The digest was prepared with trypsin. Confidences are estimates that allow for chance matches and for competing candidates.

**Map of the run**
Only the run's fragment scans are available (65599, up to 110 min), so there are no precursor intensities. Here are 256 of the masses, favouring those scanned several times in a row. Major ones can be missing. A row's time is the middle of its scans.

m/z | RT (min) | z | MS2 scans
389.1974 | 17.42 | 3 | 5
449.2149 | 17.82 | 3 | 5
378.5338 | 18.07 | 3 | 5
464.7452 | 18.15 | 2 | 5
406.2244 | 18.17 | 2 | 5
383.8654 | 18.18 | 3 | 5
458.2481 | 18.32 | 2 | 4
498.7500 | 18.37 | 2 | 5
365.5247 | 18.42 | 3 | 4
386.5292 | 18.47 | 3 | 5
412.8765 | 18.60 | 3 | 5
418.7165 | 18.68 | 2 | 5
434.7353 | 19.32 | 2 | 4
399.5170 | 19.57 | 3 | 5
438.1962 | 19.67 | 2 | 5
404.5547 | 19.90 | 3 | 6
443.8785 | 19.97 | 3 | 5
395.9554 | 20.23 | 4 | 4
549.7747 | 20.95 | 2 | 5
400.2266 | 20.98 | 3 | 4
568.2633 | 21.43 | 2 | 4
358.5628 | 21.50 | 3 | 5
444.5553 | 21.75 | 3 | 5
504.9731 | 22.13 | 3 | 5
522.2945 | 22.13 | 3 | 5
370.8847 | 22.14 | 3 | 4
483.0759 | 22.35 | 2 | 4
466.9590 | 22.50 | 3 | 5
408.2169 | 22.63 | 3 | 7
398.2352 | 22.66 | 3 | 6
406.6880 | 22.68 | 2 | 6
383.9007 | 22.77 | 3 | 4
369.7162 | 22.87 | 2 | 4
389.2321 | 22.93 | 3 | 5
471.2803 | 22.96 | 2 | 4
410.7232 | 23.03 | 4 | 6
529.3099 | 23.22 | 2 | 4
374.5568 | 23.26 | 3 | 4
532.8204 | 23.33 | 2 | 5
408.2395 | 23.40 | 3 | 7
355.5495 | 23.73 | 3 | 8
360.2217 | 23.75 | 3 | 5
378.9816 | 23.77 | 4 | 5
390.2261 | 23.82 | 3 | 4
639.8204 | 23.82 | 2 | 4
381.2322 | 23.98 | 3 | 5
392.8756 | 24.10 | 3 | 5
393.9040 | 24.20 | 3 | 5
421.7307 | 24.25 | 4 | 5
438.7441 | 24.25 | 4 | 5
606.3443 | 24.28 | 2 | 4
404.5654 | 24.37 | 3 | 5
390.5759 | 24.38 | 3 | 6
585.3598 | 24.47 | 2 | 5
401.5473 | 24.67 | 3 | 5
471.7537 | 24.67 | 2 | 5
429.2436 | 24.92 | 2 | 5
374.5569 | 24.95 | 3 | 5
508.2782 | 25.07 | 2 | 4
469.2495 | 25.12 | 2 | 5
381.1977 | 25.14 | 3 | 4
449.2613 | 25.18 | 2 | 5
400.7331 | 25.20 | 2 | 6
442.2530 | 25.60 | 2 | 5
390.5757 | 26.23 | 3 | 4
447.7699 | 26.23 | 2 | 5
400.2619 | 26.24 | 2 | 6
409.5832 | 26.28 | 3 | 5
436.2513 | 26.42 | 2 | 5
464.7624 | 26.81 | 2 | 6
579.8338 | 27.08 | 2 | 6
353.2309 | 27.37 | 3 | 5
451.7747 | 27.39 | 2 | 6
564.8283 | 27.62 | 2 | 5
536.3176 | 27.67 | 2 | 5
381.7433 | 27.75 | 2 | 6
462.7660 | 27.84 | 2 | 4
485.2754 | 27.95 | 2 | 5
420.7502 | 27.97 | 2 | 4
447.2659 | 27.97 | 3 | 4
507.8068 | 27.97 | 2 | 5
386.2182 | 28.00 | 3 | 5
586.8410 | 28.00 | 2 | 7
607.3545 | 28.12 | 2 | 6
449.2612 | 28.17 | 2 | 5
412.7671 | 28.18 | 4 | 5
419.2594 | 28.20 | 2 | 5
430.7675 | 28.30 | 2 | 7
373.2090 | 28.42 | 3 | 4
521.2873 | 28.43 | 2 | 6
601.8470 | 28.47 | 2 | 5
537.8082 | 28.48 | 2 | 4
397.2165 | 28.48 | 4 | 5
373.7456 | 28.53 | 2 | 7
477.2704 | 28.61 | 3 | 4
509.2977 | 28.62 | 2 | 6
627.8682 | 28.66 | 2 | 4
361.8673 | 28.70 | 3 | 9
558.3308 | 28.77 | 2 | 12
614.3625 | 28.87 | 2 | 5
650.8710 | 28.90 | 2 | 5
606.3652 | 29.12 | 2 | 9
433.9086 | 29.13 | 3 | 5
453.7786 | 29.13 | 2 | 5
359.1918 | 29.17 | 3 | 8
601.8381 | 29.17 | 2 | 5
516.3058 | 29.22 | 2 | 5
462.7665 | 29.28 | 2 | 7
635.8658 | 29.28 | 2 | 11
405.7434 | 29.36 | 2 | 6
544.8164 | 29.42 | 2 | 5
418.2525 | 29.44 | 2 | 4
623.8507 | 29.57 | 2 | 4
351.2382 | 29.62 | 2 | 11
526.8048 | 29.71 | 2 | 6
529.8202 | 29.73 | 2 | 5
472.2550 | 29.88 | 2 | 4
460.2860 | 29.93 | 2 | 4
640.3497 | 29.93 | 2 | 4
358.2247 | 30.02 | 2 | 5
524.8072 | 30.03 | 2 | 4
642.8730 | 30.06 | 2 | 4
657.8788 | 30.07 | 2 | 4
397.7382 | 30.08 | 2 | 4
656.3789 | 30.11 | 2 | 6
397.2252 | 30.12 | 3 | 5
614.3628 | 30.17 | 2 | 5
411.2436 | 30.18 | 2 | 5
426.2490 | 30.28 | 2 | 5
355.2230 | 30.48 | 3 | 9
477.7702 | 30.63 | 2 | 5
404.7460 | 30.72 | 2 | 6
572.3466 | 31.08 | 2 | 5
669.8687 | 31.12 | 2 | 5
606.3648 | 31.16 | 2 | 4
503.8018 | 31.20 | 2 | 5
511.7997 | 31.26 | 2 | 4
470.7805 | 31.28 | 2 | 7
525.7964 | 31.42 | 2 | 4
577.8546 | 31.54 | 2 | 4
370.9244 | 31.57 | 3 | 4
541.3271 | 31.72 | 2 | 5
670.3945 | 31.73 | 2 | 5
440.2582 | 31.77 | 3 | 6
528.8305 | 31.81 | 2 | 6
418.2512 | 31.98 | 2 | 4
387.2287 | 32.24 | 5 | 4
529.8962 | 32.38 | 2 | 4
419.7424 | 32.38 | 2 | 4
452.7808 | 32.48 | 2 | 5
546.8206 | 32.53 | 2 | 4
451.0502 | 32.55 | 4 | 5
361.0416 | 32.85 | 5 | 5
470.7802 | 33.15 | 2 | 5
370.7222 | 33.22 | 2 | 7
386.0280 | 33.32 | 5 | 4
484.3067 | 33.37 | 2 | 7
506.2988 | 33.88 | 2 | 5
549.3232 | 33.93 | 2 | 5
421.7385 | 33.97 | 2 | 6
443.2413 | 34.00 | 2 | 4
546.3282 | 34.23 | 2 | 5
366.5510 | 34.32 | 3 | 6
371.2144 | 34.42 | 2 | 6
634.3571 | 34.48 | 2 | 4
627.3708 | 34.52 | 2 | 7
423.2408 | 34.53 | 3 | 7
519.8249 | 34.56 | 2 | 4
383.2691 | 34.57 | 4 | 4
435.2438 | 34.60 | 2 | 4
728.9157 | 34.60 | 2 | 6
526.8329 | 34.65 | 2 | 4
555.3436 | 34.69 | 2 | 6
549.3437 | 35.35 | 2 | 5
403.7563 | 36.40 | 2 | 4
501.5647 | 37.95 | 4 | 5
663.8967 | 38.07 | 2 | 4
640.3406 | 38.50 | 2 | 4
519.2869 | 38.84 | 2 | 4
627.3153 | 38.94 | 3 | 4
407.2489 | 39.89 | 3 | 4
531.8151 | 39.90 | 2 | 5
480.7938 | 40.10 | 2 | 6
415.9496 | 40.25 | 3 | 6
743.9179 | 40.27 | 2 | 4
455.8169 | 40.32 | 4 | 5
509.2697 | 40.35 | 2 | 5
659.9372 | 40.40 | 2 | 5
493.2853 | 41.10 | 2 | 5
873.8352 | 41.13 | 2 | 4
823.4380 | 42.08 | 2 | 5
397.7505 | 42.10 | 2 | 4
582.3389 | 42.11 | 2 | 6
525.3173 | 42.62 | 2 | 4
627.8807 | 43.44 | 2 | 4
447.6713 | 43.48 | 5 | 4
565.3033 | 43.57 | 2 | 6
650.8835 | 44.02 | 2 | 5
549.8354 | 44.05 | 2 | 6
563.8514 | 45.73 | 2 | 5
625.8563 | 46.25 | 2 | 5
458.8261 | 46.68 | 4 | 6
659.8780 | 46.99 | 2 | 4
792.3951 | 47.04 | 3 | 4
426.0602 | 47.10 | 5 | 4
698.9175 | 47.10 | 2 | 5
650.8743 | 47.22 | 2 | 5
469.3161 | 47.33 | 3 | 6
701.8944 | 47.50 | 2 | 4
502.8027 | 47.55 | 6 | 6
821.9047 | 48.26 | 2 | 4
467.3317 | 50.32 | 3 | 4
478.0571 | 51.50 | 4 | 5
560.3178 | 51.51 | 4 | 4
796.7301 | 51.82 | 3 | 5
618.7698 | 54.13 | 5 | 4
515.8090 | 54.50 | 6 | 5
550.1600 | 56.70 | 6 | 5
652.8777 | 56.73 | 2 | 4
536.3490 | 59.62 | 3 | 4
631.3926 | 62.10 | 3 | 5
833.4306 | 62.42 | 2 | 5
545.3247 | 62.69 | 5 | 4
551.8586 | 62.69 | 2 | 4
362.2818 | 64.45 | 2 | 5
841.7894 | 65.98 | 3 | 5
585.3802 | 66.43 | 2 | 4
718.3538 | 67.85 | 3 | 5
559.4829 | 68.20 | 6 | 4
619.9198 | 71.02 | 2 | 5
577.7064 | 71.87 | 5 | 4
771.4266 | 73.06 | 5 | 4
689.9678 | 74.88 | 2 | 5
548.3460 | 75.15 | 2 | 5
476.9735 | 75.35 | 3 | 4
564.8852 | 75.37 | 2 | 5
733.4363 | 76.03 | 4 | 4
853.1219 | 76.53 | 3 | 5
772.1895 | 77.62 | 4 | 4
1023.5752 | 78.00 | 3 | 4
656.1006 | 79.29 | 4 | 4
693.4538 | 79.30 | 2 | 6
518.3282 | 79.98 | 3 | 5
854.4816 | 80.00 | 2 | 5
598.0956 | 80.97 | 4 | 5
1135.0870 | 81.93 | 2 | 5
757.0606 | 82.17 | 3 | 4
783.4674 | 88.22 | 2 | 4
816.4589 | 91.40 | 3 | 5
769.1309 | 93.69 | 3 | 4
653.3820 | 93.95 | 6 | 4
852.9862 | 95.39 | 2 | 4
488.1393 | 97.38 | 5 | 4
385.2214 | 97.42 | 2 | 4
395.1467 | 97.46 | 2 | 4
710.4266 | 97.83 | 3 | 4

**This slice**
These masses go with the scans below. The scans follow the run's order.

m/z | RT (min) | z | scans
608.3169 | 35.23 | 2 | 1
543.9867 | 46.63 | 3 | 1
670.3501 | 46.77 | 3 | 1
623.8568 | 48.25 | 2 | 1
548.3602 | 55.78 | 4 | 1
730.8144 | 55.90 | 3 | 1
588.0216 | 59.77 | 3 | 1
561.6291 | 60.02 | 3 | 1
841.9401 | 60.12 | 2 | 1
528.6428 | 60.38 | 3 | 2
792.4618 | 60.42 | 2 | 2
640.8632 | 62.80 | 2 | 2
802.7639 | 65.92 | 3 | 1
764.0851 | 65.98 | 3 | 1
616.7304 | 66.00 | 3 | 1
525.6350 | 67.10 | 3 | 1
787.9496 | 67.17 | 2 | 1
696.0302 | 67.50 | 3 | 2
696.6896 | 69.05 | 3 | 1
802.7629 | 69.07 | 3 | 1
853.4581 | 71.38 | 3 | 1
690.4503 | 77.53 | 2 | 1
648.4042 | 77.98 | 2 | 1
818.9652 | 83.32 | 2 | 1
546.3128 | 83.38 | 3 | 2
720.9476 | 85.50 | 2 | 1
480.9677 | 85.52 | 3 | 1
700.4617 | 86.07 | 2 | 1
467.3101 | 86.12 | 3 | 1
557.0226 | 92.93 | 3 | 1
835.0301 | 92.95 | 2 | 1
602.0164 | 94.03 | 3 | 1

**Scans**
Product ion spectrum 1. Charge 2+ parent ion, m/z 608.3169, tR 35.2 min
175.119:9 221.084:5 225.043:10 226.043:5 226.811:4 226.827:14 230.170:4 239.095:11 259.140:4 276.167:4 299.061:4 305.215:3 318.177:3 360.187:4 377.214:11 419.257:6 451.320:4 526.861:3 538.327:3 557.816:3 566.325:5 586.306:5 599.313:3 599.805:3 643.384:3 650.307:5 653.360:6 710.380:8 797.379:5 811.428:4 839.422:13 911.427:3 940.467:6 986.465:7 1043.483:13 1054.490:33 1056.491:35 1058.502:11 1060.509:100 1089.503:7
Top candidate: (tmtpro)-NFSGETTR 99%
Ions assigned: 839.422 b5, 377.214 y3, 175.119 y1, 710.380 b4, 940.467 b6, 419.257 b1, 653.360 b3, 797.379 y7, 566.325 b2, 650.307 y6, 259.140 y2-NH3, 811.428 a5, 360.187 y3-NH3, 276.167 y2, 599.313 precursor-H2O^2, 305.215 tag ion, 599.805 precursor-NH3^2, 538.327 a2

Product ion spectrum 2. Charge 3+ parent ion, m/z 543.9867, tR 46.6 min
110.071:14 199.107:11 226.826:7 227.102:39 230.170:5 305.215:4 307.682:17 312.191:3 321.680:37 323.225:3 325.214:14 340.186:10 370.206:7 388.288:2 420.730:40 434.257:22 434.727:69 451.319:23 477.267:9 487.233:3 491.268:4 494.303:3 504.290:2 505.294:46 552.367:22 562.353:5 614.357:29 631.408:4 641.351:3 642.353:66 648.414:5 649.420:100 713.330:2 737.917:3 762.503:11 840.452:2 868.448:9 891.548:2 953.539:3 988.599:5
Top candidate: (tmtpro)-EAHPEIPTK(tmtpro) 99%
Ions assigned: 649.420 y3, 434.727 b5^2, 642.353 b3, 505.294 b2, 227.102 internal PE, 321.680 b3^2, 614.357 a3, 451.319 y1, 552.367 y2, 434.257 b1, 110.071 imm. H, 325.214 y3^2, 199.107 internal PT, 762.503 y4, 340.186 internal PEI, 868.448 b5, 370.206 b4^2, 988.599 y6, 305.215 tag ion, 491.268 b6^2, 631.408 y3-H2O, 312.191 internal IPT, 891.548 y5, 840.452 a5

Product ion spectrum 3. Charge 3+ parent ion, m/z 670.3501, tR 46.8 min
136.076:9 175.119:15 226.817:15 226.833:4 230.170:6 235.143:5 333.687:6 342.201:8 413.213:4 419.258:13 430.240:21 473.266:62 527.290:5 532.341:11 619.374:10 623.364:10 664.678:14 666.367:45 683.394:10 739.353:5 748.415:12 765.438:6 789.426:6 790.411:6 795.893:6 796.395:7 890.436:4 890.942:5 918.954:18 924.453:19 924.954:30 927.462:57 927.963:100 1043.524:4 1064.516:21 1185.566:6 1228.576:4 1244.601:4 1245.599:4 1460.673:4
Top candidate: (tmtpro)-NLSESNDYVPRPASR 99%
Ions assigned: 473.266 y8^2, 666.367 y6-NH3, 430.240 y4, 1064.516 b7, 175.119 y1, 664.678 precursor-NH3^3, 419.258 b1, 748.415 b4, 532.341 b2, 619.374 b3, 683.394 y6, 136.076 imm. Y, 342.201 y6^2, 796.395 y14^2+i, 765.438 y7-NH3, 795.893 y14^2, 333.687 y6-NH3^2, 790.411 b11^2, 739.353 y13^2, 1460.673 y13-NH3, 1245.599 y11-NH3+i, 1244.601 y11-NH3, 413.213 y4-NH3, 1043.524 y9-NH3

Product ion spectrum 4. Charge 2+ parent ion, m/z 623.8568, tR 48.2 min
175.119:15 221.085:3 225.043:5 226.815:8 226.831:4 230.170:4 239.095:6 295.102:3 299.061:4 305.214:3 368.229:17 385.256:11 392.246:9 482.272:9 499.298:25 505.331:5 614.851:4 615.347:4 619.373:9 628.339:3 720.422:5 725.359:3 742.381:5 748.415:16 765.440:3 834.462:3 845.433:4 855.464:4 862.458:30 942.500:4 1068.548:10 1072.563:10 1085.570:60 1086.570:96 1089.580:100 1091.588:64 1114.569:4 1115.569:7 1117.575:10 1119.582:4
Top candidate: (tmtpro)-SINENPLR 99%
Ions assigned: 862.458 b5, 499.298 y4, 368.229 y3-NH3, 748.415 b4, 175.119 y1, 385.256 y3, 392.246 b1, 619.373 b3, 482.272 y4-NH3, 505.331 b2, 742.381 y6, 720.422 a4, 855.464 y7, 615.347 precursor-NH3^2, 845.433 b5-NH3, 614.851 precursor-H2O^2, 834.462 a5, 725.359 y6-NH3, 305.214 tag ion, 628.339 y5

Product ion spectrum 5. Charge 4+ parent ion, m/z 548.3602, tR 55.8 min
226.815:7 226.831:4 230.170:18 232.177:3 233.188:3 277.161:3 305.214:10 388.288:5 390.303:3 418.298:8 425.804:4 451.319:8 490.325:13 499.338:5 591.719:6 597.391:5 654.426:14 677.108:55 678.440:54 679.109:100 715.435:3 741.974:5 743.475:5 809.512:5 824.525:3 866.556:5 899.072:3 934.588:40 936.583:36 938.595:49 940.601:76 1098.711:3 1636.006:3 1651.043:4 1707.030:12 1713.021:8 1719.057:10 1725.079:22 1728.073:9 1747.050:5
Top candidate: (tmtpro)-LK(tmtpro)EITGGK(tmtpro)K(tmtpro) 90%
Ions assigned: 490.325 b3^2, 305.214 tag ion, 418.298 b1, 451.319 y1, 591.719 y8^3, 499.338 y4^2, 597.391 b5^2, 425.804 b2^2, 1098.711 y5, 390.303 a1

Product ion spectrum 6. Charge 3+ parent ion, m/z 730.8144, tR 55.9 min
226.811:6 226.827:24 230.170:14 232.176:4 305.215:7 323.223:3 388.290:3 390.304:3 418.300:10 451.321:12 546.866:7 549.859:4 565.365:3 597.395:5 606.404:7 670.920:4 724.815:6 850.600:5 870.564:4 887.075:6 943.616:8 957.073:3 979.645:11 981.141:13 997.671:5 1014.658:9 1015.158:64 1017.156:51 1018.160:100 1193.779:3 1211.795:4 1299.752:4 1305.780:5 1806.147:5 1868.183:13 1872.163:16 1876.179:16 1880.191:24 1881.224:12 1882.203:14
The same neutral mass as scan 5, in a different charge state and at about the same time. Recurring here: scan 5's b1, b5^2 and y1.
Top candidate: (tmtpro)-LK(tmtpro)EITGGK(tmtpro)K(tmtpro) 99%
Ions assigned: 451.321 y1, 979.645 b3, 418.300 b1, 546.866 b4^2, 305.215 tag ion, 606.404 y6^2, 887.075 y8^2, 724.815 precursor-H2O^3, 997.671 y4, 597.395 b5^2, 850.600 b2, 549.859 y5^2, 870.564 b8^2, 1211.795 y6, 670.920 y7^2, 390.304 a1, 1193.779 b5

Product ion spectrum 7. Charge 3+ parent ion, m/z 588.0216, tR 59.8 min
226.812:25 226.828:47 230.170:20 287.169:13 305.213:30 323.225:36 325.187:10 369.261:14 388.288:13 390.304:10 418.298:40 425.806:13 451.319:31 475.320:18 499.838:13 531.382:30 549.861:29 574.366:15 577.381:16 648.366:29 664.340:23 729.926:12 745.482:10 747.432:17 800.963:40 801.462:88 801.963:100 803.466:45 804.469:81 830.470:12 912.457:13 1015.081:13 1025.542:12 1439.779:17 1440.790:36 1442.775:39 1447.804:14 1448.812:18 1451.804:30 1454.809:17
Top candidate: (tmtpro)-K(tmtpro)LFTPYTQR 90%
Ions assigned: 305.213 tag ion, 549.861 b4^2, 664.340 y5, 369.261 b1^2, 912.457 y7, 425.806 b2^2, 1025.542 y8

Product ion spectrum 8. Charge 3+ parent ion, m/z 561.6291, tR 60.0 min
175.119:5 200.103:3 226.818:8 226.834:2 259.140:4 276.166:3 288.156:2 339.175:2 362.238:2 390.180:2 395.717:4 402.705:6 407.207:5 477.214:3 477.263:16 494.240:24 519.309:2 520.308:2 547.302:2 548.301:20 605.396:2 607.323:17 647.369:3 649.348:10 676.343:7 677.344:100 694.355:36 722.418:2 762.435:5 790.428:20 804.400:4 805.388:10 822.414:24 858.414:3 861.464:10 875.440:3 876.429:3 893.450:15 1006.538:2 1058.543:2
Top candidate: (tmtpro)-GDAELAQSISMTR 99%
Ions assigned: 677.344 b4, 694.355 y6, 494.240 y4, 822.414 y7, 548.301 b3, 790.428 b5, 607.323 y5, 477.263 b2, 893.450 y8, 861.464 b6, 805.388 y7-NH3, 649.348 a4, 676.343 y6-H2O, 402.705 y7-H2O^2, 175.119 y1, 762.435 a5, 407.207 y3, 804.400 y7-H2O, 259.140 y2-NH3, 876.429 y8-NH3, 276.166 y2, 477.214 y4-NH3, 875.440 y8-H2O, 200.103 internal AQ, 520.308 a3, 390.180 y3-NH3, 1006.538 y9, 1058.543 b8-H2O, 362.238 b1, 288.156 internal SIS

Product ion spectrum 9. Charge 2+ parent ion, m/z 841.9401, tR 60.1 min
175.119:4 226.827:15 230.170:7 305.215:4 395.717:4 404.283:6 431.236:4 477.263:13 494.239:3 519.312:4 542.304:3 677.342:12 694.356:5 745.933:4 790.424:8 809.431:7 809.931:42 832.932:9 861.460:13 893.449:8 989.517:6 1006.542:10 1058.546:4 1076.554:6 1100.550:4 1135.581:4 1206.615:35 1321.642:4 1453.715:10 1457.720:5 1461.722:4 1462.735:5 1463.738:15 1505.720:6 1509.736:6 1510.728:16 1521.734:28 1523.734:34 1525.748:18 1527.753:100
The same neutral mass as scan 8, at another charge and at about the same time. Shared peaks include that scan's b4, b5, b6, y1, y4, y6, y8 and y9.
Top candidate: (tmtpro)-GDAELAQSISMTR 99%
Ions assigned: 1206.615 y11, 477.263 b2, 861.460 b6, 677.342 b4, 1006.542 y9, 832.932 precursor-H2O^2, 790.424 b5, 893.449 y8, 989.517 b7, 1076.554 b8, 694.356 y6, 305.215 tag ion, 1058.546 b8-H2O, 1135.581 y10, 1321.642 y12, 175.119 y1, 494.239 y4

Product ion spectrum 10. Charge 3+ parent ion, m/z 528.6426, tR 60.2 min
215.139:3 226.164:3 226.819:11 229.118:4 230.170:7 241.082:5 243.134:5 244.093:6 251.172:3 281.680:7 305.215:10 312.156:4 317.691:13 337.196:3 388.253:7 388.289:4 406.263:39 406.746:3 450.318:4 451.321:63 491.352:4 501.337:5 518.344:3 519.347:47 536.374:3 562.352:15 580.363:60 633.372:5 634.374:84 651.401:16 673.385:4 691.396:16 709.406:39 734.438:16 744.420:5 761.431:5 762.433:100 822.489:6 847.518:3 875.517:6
Top candidate: (tmtpro)-TLDQLEEK(tmtpro) 99%
Ions assigned: 762.433 b4, 634.374 b3, 451.321 y1, 580.363 y2, 519.347 b2, 709.406 y3, 406.263 b1, 691.396 y3-H2O, 734.438 a4, 562.352 y2-H2O, 305.215 tag ion, 281.680 y2-H2O^2, 244.093 internal DQ, 822.489 y4, 875.517 b5, 501.337 b2-H2O, 243.134 internal LE, 744.420 b4-H2O, 491.352 a2, 229.118 internal LD, 215.139 internal LE-CO, 226.164 y1^2, 847.518 a5

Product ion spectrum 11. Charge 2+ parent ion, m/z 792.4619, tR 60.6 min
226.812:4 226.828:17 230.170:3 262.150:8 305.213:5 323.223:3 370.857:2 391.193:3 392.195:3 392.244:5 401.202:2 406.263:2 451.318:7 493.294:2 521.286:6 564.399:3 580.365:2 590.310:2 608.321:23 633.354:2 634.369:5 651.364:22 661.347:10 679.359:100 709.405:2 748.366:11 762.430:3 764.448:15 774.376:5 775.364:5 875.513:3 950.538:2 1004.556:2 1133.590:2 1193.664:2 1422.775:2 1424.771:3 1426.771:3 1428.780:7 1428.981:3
Same neutral mass as scan 10, in a different charge state and at about the same time. Recurring here: that scan's b1, b3, b4, b5, y1, y2 and y3.
Top candidate: (tmtpro)-TLDQLEEK(tmtpro) 90%
Ions assigned: 451.318 y1, 634.369 b3, 305.213 tag ion, 875.513 b5, 762.430 b4, 1133.590 b7, 950.538 y5, 709.405 y3, 406.263 b1, 1004.556 b6, 580.365 y2

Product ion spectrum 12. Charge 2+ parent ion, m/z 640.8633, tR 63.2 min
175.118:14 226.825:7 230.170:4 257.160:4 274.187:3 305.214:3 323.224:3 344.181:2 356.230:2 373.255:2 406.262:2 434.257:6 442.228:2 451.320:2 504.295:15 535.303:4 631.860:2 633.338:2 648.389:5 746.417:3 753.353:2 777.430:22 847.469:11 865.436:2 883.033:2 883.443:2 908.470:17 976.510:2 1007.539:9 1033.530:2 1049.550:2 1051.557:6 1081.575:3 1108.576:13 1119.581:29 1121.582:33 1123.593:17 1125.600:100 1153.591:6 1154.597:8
Top candidate: (tmtpro)-ETLEMVVR 99%
Ions assigned: 777.430 b4, 908.470 b5, 504.295 y4, 175.118 y1, 847.469 y7, 1007.539 b6, 434.257 b1, 648.389 b3, 535.303 b2, 257.160 y2-NH3, 305.214 tag ion, 746.417 y6, 274.187 y2, 631.860 precursor-H2O^2, 633.338 y5, 344.181 internal TLE, 373.255 y3, 406.262 a1, 356.230 y3-NH3

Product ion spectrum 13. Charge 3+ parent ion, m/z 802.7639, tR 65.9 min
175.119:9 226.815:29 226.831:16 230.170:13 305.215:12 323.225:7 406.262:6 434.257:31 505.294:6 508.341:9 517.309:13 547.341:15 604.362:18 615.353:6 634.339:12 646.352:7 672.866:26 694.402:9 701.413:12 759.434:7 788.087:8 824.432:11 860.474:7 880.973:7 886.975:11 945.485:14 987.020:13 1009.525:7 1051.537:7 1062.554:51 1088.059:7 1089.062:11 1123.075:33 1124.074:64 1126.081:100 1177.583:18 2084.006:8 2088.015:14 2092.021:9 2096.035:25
Top candidate: (tmtpro)-EAEYK(tmtpro)DW(ox)TIEQITR 90%
Ions assigned: 1062.554 y8, 434.257 b1, 672.866 b6^2, 1177.583 y9, 945.485 b10^2, 517.309 y4, 987.020 y13^2, 634.339 b3, 305.215 tag ion, 824.432 b8^2, 886.975 y11^2, 175.119 y1, 860.474 y7, 880.973 b9^2, 646.352 y5, 1009.525 b11^2, 759.434 y6, 505.294 b2, 615.353 b5^2, 406.262 a1

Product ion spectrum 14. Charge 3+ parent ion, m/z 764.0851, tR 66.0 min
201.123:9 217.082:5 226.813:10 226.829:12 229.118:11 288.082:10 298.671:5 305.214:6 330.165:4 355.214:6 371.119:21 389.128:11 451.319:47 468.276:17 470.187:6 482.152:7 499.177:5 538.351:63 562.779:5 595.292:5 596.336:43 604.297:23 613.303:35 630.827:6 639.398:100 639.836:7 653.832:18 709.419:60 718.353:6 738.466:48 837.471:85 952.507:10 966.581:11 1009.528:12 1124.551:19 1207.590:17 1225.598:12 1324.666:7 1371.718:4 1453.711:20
Top candidate: (tmtpro)-YQLQN(deam)GDTVEVVTSK(tmtpro) 99%
Ions assigned: 639.398 y3, 837.471 b4, 538.351 y2, 709.419 b3, 738.466 y4, 451.319 y1, 596.336 b2, 1453.711 b10, 1124.551 b7, 468.276 b1, 1207.590 b8-H2O, 1009.528 b6, 1225.598 b8, 229.118 internal VE, 966.581 y6, 389.128 internal N(deam)GDT, 288.082 internal N(deam)GD, 952.507 b5, 201.123 internal TV, 1324.666 b9, 305.214 tag ion, 217.082 internal DT, 330.165 internal TVE

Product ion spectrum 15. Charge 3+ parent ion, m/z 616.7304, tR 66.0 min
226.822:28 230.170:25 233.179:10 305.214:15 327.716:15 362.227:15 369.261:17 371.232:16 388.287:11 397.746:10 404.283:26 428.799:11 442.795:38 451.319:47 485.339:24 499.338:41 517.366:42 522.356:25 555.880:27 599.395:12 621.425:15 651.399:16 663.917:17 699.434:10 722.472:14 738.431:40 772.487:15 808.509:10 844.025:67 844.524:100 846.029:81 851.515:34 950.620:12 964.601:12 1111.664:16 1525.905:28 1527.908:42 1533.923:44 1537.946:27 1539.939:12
Top candidate: (tmtpro)-K(tmtpro)FILSEAK(tmtpro) 99%
Ions assigned: 451.319 y1, 499.338 b3^2, 738.431 y4, 442.795 b2^2, 851.515 y5, 555.880 b4^2, 522.356 y2, 663.917 b6^2, 369.261 b1^2, 651.399 y3, 1111.664 y7, 305.214 tag ion, 599.395 b5^2, 964.601 y6, 699.434 b7^2

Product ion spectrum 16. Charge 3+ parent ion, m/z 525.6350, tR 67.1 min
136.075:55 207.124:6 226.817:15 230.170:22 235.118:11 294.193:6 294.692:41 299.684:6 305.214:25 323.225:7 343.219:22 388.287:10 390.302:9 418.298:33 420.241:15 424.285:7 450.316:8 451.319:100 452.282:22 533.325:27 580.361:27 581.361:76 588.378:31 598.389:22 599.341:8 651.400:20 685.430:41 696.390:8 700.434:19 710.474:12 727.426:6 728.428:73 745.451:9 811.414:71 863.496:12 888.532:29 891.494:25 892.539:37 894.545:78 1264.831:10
Top candidate: (tmtpro)-DIYDIAEK(tmtpro) 99%
Ions assigned: 451.319 y1, 811.414 b4, 136.075 imm. Y, 580.361 y2, 533.325 b2, 305.214 tag ion, 651.400 y3, 420.241 b1, 696.390 b3

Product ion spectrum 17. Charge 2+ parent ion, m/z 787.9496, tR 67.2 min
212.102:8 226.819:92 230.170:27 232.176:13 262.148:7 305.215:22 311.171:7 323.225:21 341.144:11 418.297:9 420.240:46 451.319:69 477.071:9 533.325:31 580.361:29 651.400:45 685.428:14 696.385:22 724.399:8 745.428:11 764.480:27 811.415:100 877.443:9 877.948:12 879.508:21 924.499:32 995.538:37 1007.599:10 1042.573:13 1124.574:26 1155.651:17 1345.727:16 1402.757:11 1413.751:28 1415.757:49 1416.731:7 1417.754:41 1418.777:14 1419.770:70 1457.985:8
The same neutral mass as scan 16, in a different charge state and at about the same time. The peaks in common include scan 16's b1, b2, b3, b4, y1, y2 and y3.
Top candidate: (tmtpro)-DIYDIAEK(tmtpro) 99%
Ions assigned: 811.415 b4, 451.319 y1, 420.240 b1, 651.400 y3, 995.538 b6, 924.499 b5, 533.325 b2, 580.361 y2, 764.480 y4, 1124.574 b7, 305.215 tag ion, 696.385 b3, 879.508 y5, 1155.651 y7, 1042.573 y6

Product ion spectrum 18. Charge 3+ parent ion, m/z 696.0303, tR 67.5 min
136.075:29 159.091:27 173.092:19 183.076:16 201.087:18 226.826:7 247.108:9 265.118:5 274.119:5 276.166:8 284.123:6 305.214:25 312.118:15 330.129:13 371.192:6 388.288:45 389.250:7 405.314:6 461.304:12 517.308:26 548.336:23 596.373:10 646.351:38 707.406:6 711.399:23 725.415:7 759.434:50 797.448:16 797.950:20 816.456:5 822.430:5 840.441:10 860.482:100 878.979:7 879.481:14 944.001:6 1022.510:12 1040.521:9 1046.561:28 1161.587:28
Relative to scan 13, this peptide measures about 320.20 Da lighter. Recurring here: scan 13's y4, y5, y6 and y7.
Top candidate: EAEYK(tmtpro)DWTIEQITR 99%
Ions assigned: 860.482 y7, 759.434 y6, 646.351 y5, 136.075 imm. Y, 1161.587 y9, 1046.561 y8, 159.091 imm. W, 517.308 y4, 305.214 tag ion, 548.336 internal K(tmtpro)D, 711.399 internal YK(tmtpro)D, 797.950 y10^2+i, 173.092 a2, 201.087 b2, 183.076 b2-H2O, 797.448 y10^2, 312.118 b3-H2O, 879.481 y11^2+i, 330.129 b3, 1022.510 b6-H2O, 596.373 internal YK(tmtpro), 840.441 internal EYK(tmtpro)D, 1040.521 b6, 276.166 y2, 389.250 y3, 878.979 y11^2, 725.415 internal EYK(tmtpro), 707.406 internal EYK(tmtpro)-H2O, 371.192 internal IEQ

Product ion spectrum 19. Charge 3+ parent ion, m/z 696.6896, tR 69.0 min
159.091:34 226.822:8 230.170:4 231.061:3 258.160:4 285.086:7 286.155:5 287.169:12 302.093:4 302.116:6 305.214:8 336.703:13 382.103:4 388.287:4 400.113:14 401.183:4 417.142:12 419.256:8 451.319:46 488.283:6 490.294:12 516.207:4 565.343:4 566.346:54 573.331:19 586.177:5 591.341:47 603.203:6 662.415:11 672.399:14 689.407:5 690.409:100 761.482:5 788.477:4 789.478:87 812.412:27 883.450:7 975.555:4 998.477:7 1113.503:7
Top candidate: (tmtpro)-NATVVWDDADMDK(tmtpro) 99%
Ions assigned: 690.409 b4, 789.478 b5, 566.346 y2, 591.341 b3, 451.319 y1, 159.091 imm. W, 812.412 y4, 573.331 b3-H2O, 672.399 b4-H2O, 417.142 internal WDD, 490.294 b2, 662.415 a4, 419.256 b1, 305.214 tag ion, 1113.503 y7, 998.477 y6, 883.450 y5, 286.155 internal VW, 761.482 a5, 401.183 internal VWD, 516.207 internal VWDD, 975.555 b6, 258.160 internal VW-CO, 231.061 internal DD

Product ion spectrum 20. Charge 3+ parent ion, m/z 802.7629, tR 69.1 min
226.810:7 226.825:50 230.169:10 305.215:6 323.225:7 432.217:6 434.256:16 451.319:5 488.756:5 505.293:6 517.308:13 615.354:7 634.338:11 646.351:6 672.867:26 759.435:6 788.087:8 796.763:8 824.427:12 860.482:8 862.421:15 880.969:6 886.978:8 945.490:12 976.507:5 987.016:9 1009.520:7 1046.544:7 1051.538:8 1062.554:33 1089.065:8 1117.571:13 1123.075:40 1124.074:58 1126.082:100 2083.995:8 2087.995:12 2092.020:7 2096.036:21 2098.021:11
The same precursor as scan 13, but 3 min later. Shared peaks include that scan's b11^2, y4, y5, y6, y7, y8, y11^2 and y13^2.
Top candidate: (tmtpro)-EAEYK(tmtpro)DW(ox)TIEQITR 90%
Ions assigned: 1062.554 y8, 672.867 b6^2, 434.256 b1, 517.308 y4, 824.427 b8^2, 945.490 b10^2, 634.338 b3, 987.016 y13^2, 860.482 y7, 886.978 y11^2, 796.763 precursor-H2O^3, 1009.520 b11^2, 615.354 b5^2, 305.215 tag ion, 646.351 y5, 880.969 b9^2, 505.293 b2, 759.435 y6

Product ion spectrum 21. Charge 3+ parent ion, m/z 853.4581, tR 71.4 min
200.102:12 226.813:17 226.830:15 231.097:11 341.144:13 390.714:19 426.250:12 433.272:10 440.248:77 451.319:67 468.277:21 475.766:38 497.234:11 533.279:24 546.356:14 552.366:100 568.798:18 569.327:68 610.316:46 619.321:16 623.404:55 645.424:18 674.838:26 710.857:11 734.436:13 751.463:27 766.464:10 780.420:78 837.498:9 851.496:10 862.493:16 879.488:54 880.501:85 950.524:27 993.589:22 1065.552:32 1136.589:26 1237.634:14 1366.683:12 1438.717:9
Top candidate: (tmtpro)-YTPNVADATEAQIQ(deam)QATK(tmtpro) 99%
Ions assigned: 552.366 y2, 880.501 y5, 780.420 b4, 569.327 b2, 451.319 y1, 623.404 y3, 879.488 b5, 1065.552 b7, 751.463 y4, 950.524 b6, 1136.589 b8, 993.589 y6, 468.277 b1, 862.493 y5-H2O, 1237.634 b9, 734.436 y4-NH3, 200.102 internal AQ, 1366.683 b10, 497.234 internal PNVAD, 231.097 internal TE, 851.496 a5

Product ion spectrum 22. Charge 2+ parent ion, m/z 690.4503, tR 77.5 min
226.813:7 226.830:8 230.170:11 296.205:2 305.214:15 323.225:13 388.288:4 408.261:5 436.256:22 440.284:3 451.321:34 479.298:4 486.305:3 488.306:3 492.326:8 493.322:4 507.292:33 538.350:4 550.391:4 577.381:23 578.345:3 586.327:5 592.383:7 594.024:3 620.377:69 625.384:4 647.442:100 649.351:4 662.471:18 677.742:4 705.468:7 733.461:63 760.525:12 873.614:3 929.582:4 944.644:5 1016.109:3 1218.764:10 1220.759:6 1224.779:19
Top candidate: (tmtpro)-MALIPVK(tmtpro) 99%
Ions assigned: 647.442 y3, 620.377 b3, 733.461 b4, 451.321 y1, 507.292 b2, 436.256 b1, 305.214 tag ion, 760.525 y4, 705.468 a4, 592.383 a3, 408.261 a1, 944.644 y6, 550.391 y2, 929.582 b6, 479.298 a2, 873.614 y5

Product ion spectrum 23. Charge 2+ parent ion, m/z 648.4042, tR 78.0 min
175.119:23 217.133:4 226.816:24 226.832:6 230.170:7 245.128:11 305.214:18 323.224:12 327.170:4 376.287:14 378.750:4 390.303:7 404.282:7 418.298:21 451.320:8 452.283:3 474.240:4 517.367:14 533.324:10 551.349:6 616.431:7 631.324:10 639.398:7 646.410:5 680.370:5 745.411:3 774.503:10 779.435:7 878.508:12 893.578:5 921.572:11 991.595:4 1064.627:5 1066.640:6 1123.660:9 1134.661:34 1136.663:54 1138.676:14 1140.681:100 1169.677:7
Top candidate: (tmtpro)-LVVTGFISR 99%
Ions assigned: 175.119 y1, 418.298 b1, 305.214 tag ion, 517.367 b2, 878.508 y8, 921.572 b6, 774.503 b5, 616.431 b3, 390.303 a1, 779.435 y7, 639.398 precursor-H2O^2, 893.578 a6, 680.370 y6

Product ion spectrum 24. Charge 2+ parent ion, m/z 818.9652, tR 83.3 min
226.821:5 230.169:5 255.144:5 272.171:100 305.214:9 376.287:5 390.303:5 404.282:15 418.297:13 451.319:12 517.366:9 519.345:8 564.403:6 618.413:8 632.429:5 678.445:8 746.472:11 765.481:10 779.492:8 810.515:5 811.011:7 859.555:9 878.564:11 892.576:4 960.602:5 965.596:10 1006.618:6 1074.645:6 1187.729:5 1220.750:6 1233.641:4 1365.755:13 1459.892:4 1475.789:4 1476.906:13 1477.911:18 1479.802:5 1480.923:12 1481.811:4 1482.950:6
Top candidate: (tmtpro)-VLTFLSPTSDPR 99%
Ions assigned: 272.171 y2, 404.282 b1, 1365.755 b10, 878.564 b5, 965.596 b6, 765.481 b4, 517.366 b2, 305.214 tag ion, 618.413 b3, 255.144 y2-NH3, 376.287 a1, 1233.641 y11

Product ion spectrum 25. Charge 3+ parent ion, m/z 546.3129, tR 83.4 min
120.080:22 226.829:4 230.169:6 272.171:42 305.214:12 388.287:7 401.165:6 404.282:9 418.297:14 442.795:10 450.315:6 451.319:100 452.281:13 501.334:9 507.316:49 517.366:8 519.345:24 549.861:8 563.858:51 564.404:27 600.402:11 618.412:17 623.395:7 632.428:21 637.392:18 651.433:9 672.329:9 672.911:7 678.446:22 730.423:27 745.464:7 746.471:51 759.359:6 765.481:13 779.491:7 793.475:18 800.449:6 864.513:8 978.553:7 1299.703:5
Same neutral mass as scan 24, in a different charge state and at about the same time. Shared peaks include scan 24's b1, b2, b3, b4 and y2.
Top candidate: (tmtpro)-VLTFLSPTSDPR 99%
Ions assigned: 272.171 y2, 120.080 imm. F, 618.412 b3, 765.481 b4, 305.214 tag ion, 600.402 b3-H2O, 672.329 y6, 404.282 b1, 517.366 b2, 759.359 y7

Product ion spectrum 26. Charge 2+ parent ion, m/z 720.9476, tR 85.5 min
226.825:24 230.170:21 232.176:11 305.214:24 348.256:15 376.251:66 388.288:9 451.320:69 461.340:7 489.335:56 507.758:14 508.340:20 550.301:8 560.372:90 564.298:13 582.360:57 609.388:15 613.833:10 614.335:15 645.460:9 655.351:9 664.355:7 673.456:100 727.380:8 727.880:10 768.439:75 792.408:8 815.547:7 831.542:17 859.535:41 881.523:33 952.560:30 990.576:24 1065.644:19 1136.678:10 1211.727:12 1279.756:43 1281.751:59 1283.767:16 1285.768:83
Top candidate: (tmtpro)-ALALWMK(tmtpro) 99%
Ions assigned: 673.456 b4, 560.372 b3, 768.439 y3, 451.320 y1, 376.251 b1, 582.360 y2, 489.335 b2, 859.535 b5, 881.523 y4, 952.560 y5, 990.576 b6, 305.214 tag ion, 1065.644 y6, 831.542 a5, 348.256 a1, 645.460 a4, 461.340 a2

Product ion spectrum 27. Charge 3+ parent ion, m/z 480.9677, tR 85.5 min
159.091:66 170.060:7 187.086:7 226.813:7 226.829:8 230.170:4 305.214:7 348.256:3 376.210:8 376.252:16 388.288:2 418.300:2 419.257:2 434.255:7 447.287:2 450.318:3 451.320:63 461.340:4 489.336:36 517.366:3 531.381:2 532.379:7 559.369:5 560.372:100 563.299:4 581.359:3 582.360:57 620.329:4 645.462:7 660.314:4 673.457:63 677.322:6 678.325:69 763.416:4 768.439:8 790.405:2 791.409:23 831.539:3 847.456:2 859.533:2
Same neutral mass as scan 26, at another charge and at about the same time. Recurring here: that scan's b1, b2, b3, b4, b5, y1, y2 and y3.
Top candidate: (tmtpro)-ALALWMK(tmtpro) 98%
Ions assigned: 560.372 b3, 159.091 imm. W, 673.457 b4, 451.320 y1, 582.360 y2, 489.336 b2, 376.252 b1, 768.439 y3, 376.210 y3-NH3^2, 305.214 tag ion, 645.462 a4, 532.379 a3, 461.340 a2, 348.256 a1, 831.539 a5, 859.533 b5

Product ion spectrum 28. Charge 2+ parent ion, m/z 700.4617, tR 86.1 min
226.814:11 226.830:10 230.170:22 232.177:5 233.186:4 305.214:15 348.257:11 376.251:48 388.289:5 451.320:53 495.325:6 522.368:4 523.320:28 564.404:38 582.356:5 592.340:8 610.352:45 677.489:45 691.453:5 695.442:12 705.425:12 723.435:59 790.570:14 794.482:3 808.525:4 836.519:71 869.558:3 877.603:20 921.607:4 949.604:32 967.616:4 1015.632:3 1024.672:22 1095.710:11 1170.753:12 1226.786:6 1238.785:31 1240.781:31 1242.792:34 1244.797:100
Top candidate: (tmtpro)-AFSILLK(tmtpro) 99%
Ions assigned: 836.519 b5, 723.435 b4, 451.320 y1, 376.251 b1, 610.352 b3, 677.489 y3, 564.404 y2, 949.604 b6, 523.320 b2, 1024.672 y6, 877.603 y5, 305.214 tag ion, 790.570 y4, 695.442 a4, 705.425 b4-H2O, 348.257 a1, 592.340 b3-H2O, 495.325 a2, 691.453 precursor-H2O^2, 582.356 a3, 808.525 a5, 921.607 a6

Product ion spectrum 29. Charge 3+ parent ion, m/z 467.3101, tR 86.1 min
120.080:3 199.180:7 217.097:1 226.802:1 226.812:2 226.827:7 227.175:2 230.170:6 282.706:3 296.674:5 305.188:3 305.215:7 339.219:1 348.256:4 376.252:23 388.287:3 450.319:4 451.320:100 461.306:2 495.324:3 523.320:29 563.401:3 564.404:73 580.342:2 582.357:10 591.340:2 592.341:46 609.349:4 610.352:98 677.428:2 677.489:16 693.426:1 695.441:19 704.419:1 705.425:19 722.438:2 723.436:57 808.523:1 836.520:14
Same neutral mass as scan 28, in a different charge state and at about the same time. The peaks in common include scan 28's b1, b2, b3, b4, b5, y1, y2 and y3.
Top candidate: (tmtpro)-AFSILLK(tmtpro) 98%
Ions assigned: 451.320 y1, 610.352 b3, 564.404 y2, 723.436 b4, 592.341 b3-H2O, 523.320 b2, 376.252 b1, 695.441 a4, 705.425 b4-H2O, 677.489 y3, 836.520 b5, 582.357 a3, 199.180 internal IL-CO, 305.215 tag ion, 348.256 a1, 495.324 a2, 282.706 y2^2, 120.080 imm. F, 461.306 precursor-H2O^3, 227.175 internal IL, 808.523 a5

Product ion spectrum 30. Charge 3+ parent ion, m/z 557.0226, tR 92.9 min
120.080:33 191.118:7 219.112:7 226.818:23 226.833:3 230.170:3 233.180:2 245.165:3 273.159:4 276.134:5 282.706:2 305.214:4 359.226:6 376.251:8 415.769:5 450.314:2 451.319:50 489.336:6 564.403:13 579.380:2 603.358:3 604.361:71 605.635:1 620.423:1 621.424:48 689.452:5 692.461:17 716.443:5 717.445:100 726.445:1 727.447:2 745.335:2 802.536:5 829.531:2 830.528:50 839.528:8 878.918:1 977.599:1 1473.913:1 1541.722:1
Top candidate: (tmtpro)-AIDLIFAGLK(tmtpro) 99%
Ions assigned: 717.445 b4, 604.361 b3, 830.528 b5, 451.319 y1, 621.424 y3, 120.080 imm. F, 692.461 y4, 564.403 y2, 839.528 y5, 376.251 b1, 219.112 internal FA, 191.118 internal FA-CO, 489.336 b2, 276.134 internal FAG, 689.452 a4, 802.536 a5, 305.214 tag ion, 282.706 y2^2, 977.599 b6

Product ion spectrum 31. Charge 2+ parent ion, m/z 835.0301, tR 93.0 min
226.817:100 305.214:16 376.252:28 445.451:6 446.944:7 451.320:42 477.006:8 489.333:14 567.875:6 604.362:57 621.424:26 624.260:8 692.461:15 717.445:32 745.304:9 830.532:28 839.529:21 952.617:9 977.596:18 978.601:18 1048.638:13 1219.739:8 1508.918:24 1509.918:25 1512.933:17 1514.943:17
Same neutral mass as scan 30, in a different charge state and at about the same time. Shared peaks include that scan's b3, b4, b5, b6, y1, y3, y4 and y5.
Top candidate: (tmtpro)-AIDLIFAGLK(tmtpro) 99%
Ions assigned: 604.362 b3, 451.320 y1, 717.445 b4, 376.252 b1, 830.532 b5, 621.424 y3, 839.529 y5, 978.601 b6+i, 977.596 b6, 305.214 tag ion, 692.461 y4, 489.333 b2, 1048.638 b7, 952.617 y6

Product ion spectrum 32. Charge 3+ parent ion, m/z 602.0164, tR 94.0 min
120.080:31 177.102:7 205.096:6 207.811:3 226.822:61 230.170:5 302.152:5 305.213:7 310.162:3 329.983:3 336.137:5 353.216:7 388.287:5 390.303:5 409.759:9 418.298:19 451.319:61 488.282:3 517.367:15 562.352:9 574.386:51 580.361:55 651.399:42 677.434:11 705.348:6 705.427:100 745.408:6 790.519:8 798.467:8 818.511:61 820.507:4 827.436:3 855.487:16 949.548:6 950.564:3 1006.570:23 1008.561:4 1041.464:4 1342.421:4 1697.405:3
Top candidate: (tmtpro)-LVGMLMGFAEK(tmtpro) 99%
Ions assigned: 705.427 b4, 818.511 b5, 451.319 y1, 580.361 y2, 574.386 b3, 651.399 y3, 120.080 imm. F, 1006.570 b7, 418.298 b1, 855.487 y5, 517.367 b2, 677.434 a4, 562.352 y2-H2O, 798.467 y4, 790.519 a5, 305.213 tag ion, 177.102 internal GF-CO, 949.548 b6, 205.096 internal GF, 390.303 a1, 336.137 internal MGF, 302.152 internal GML

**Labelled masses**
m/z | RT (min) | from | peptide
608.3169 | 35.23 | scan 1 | (tmtpro)-NFSGETTR
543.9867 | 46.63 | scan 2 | (tmtpro)-EAHPEIPTK(tmtpro)
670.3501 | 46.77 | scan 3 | (tmtpro)-NLSESNDYVPRPASR
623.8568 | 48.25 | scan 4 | (tmtpro)-SINENPLR
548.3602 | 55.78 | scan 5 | (tmtpro)-LK(tmtpro)EITGGK(tmtpro)K(tmtpro)
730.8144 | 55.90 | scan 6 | (tmtpro)-LK(tmtpro)EITGGK(tmtpro)K(tmtpro)
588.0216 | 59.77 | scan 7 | (tmtpro)-K(tmtpro)LFTPYTQR
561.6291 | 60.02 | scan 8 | (tmtpro)-GDAELAQSISMTR
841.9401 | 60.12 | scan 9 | (tmtpro)-GDAELAQSISMTR
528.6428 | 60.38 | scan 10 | (tmtpro)-TLDQLEEK(tmtpro)
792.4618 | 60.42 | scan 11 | (tmtpro)-TLDQLEEK(tmtpro)
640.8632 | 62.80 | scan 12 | (tmtpro)-ETLEMVVR
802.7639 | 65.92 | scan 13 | (tmtpro)-EAEYK(tmtpro)DW(ox)TIEQITR
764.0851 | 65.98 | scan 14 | (tmtpro)-YQLQN(deam)GDTVEVVTSK(tmtpro)
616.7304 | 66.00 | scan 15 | (tmtpro)-K(tmtpro)FILSEAK(tmtpro)
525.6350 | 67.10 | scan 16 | (tmtpro)-DIYDIAEK(tmtpro)
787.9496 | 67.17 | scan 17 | (tmtpro)-DIYDIAEK(tmtpro)
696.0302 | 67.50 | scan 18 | EAEYK(tmtpro)DWTIEQITR
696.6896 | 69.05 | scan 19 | (tmtpro)-NATVVWDDADMDK(tmtpro)
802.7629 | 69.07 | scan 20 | (tmtpro)-EAEYK(tmtpro)DW(ox)TIEQITR
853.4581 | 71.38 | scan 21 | (tmtpro)-YTPNVADATEAQIQ(deam)QATK(tmtpro)
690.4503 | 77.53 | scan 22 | (tmtpro)-MALIPVK(tmtpro)
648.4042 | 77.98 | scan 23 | (tmtpro)-LVVTGFISR
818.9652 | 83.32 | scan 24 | (tmtpro)-VLTFLSPTSDPR
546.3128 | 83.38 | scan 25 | (tmtpro)-VLTFLSPTSDPR
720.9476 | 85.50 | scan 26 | (tmtpro)-ALALWMK(tmtpro)
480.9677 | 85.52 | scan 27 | (tmtpro)-ALALWMK(tmtpro)
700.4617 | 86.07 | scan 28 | (tmtpro)-AFSILLK(tmtpro)
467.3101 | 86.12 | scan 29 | (tmtpro)-AFSILLK(tmtpro)
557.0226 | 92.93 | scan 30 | (tmtpro)-AIDLIFAGLK(tmtpro)
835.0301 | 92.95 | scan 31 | (tmtpro)-AIDLIFAGLK(tmtpro)
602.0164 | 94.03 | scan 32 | (tmtpro)-LVGMLMGFAEK(tmtpro)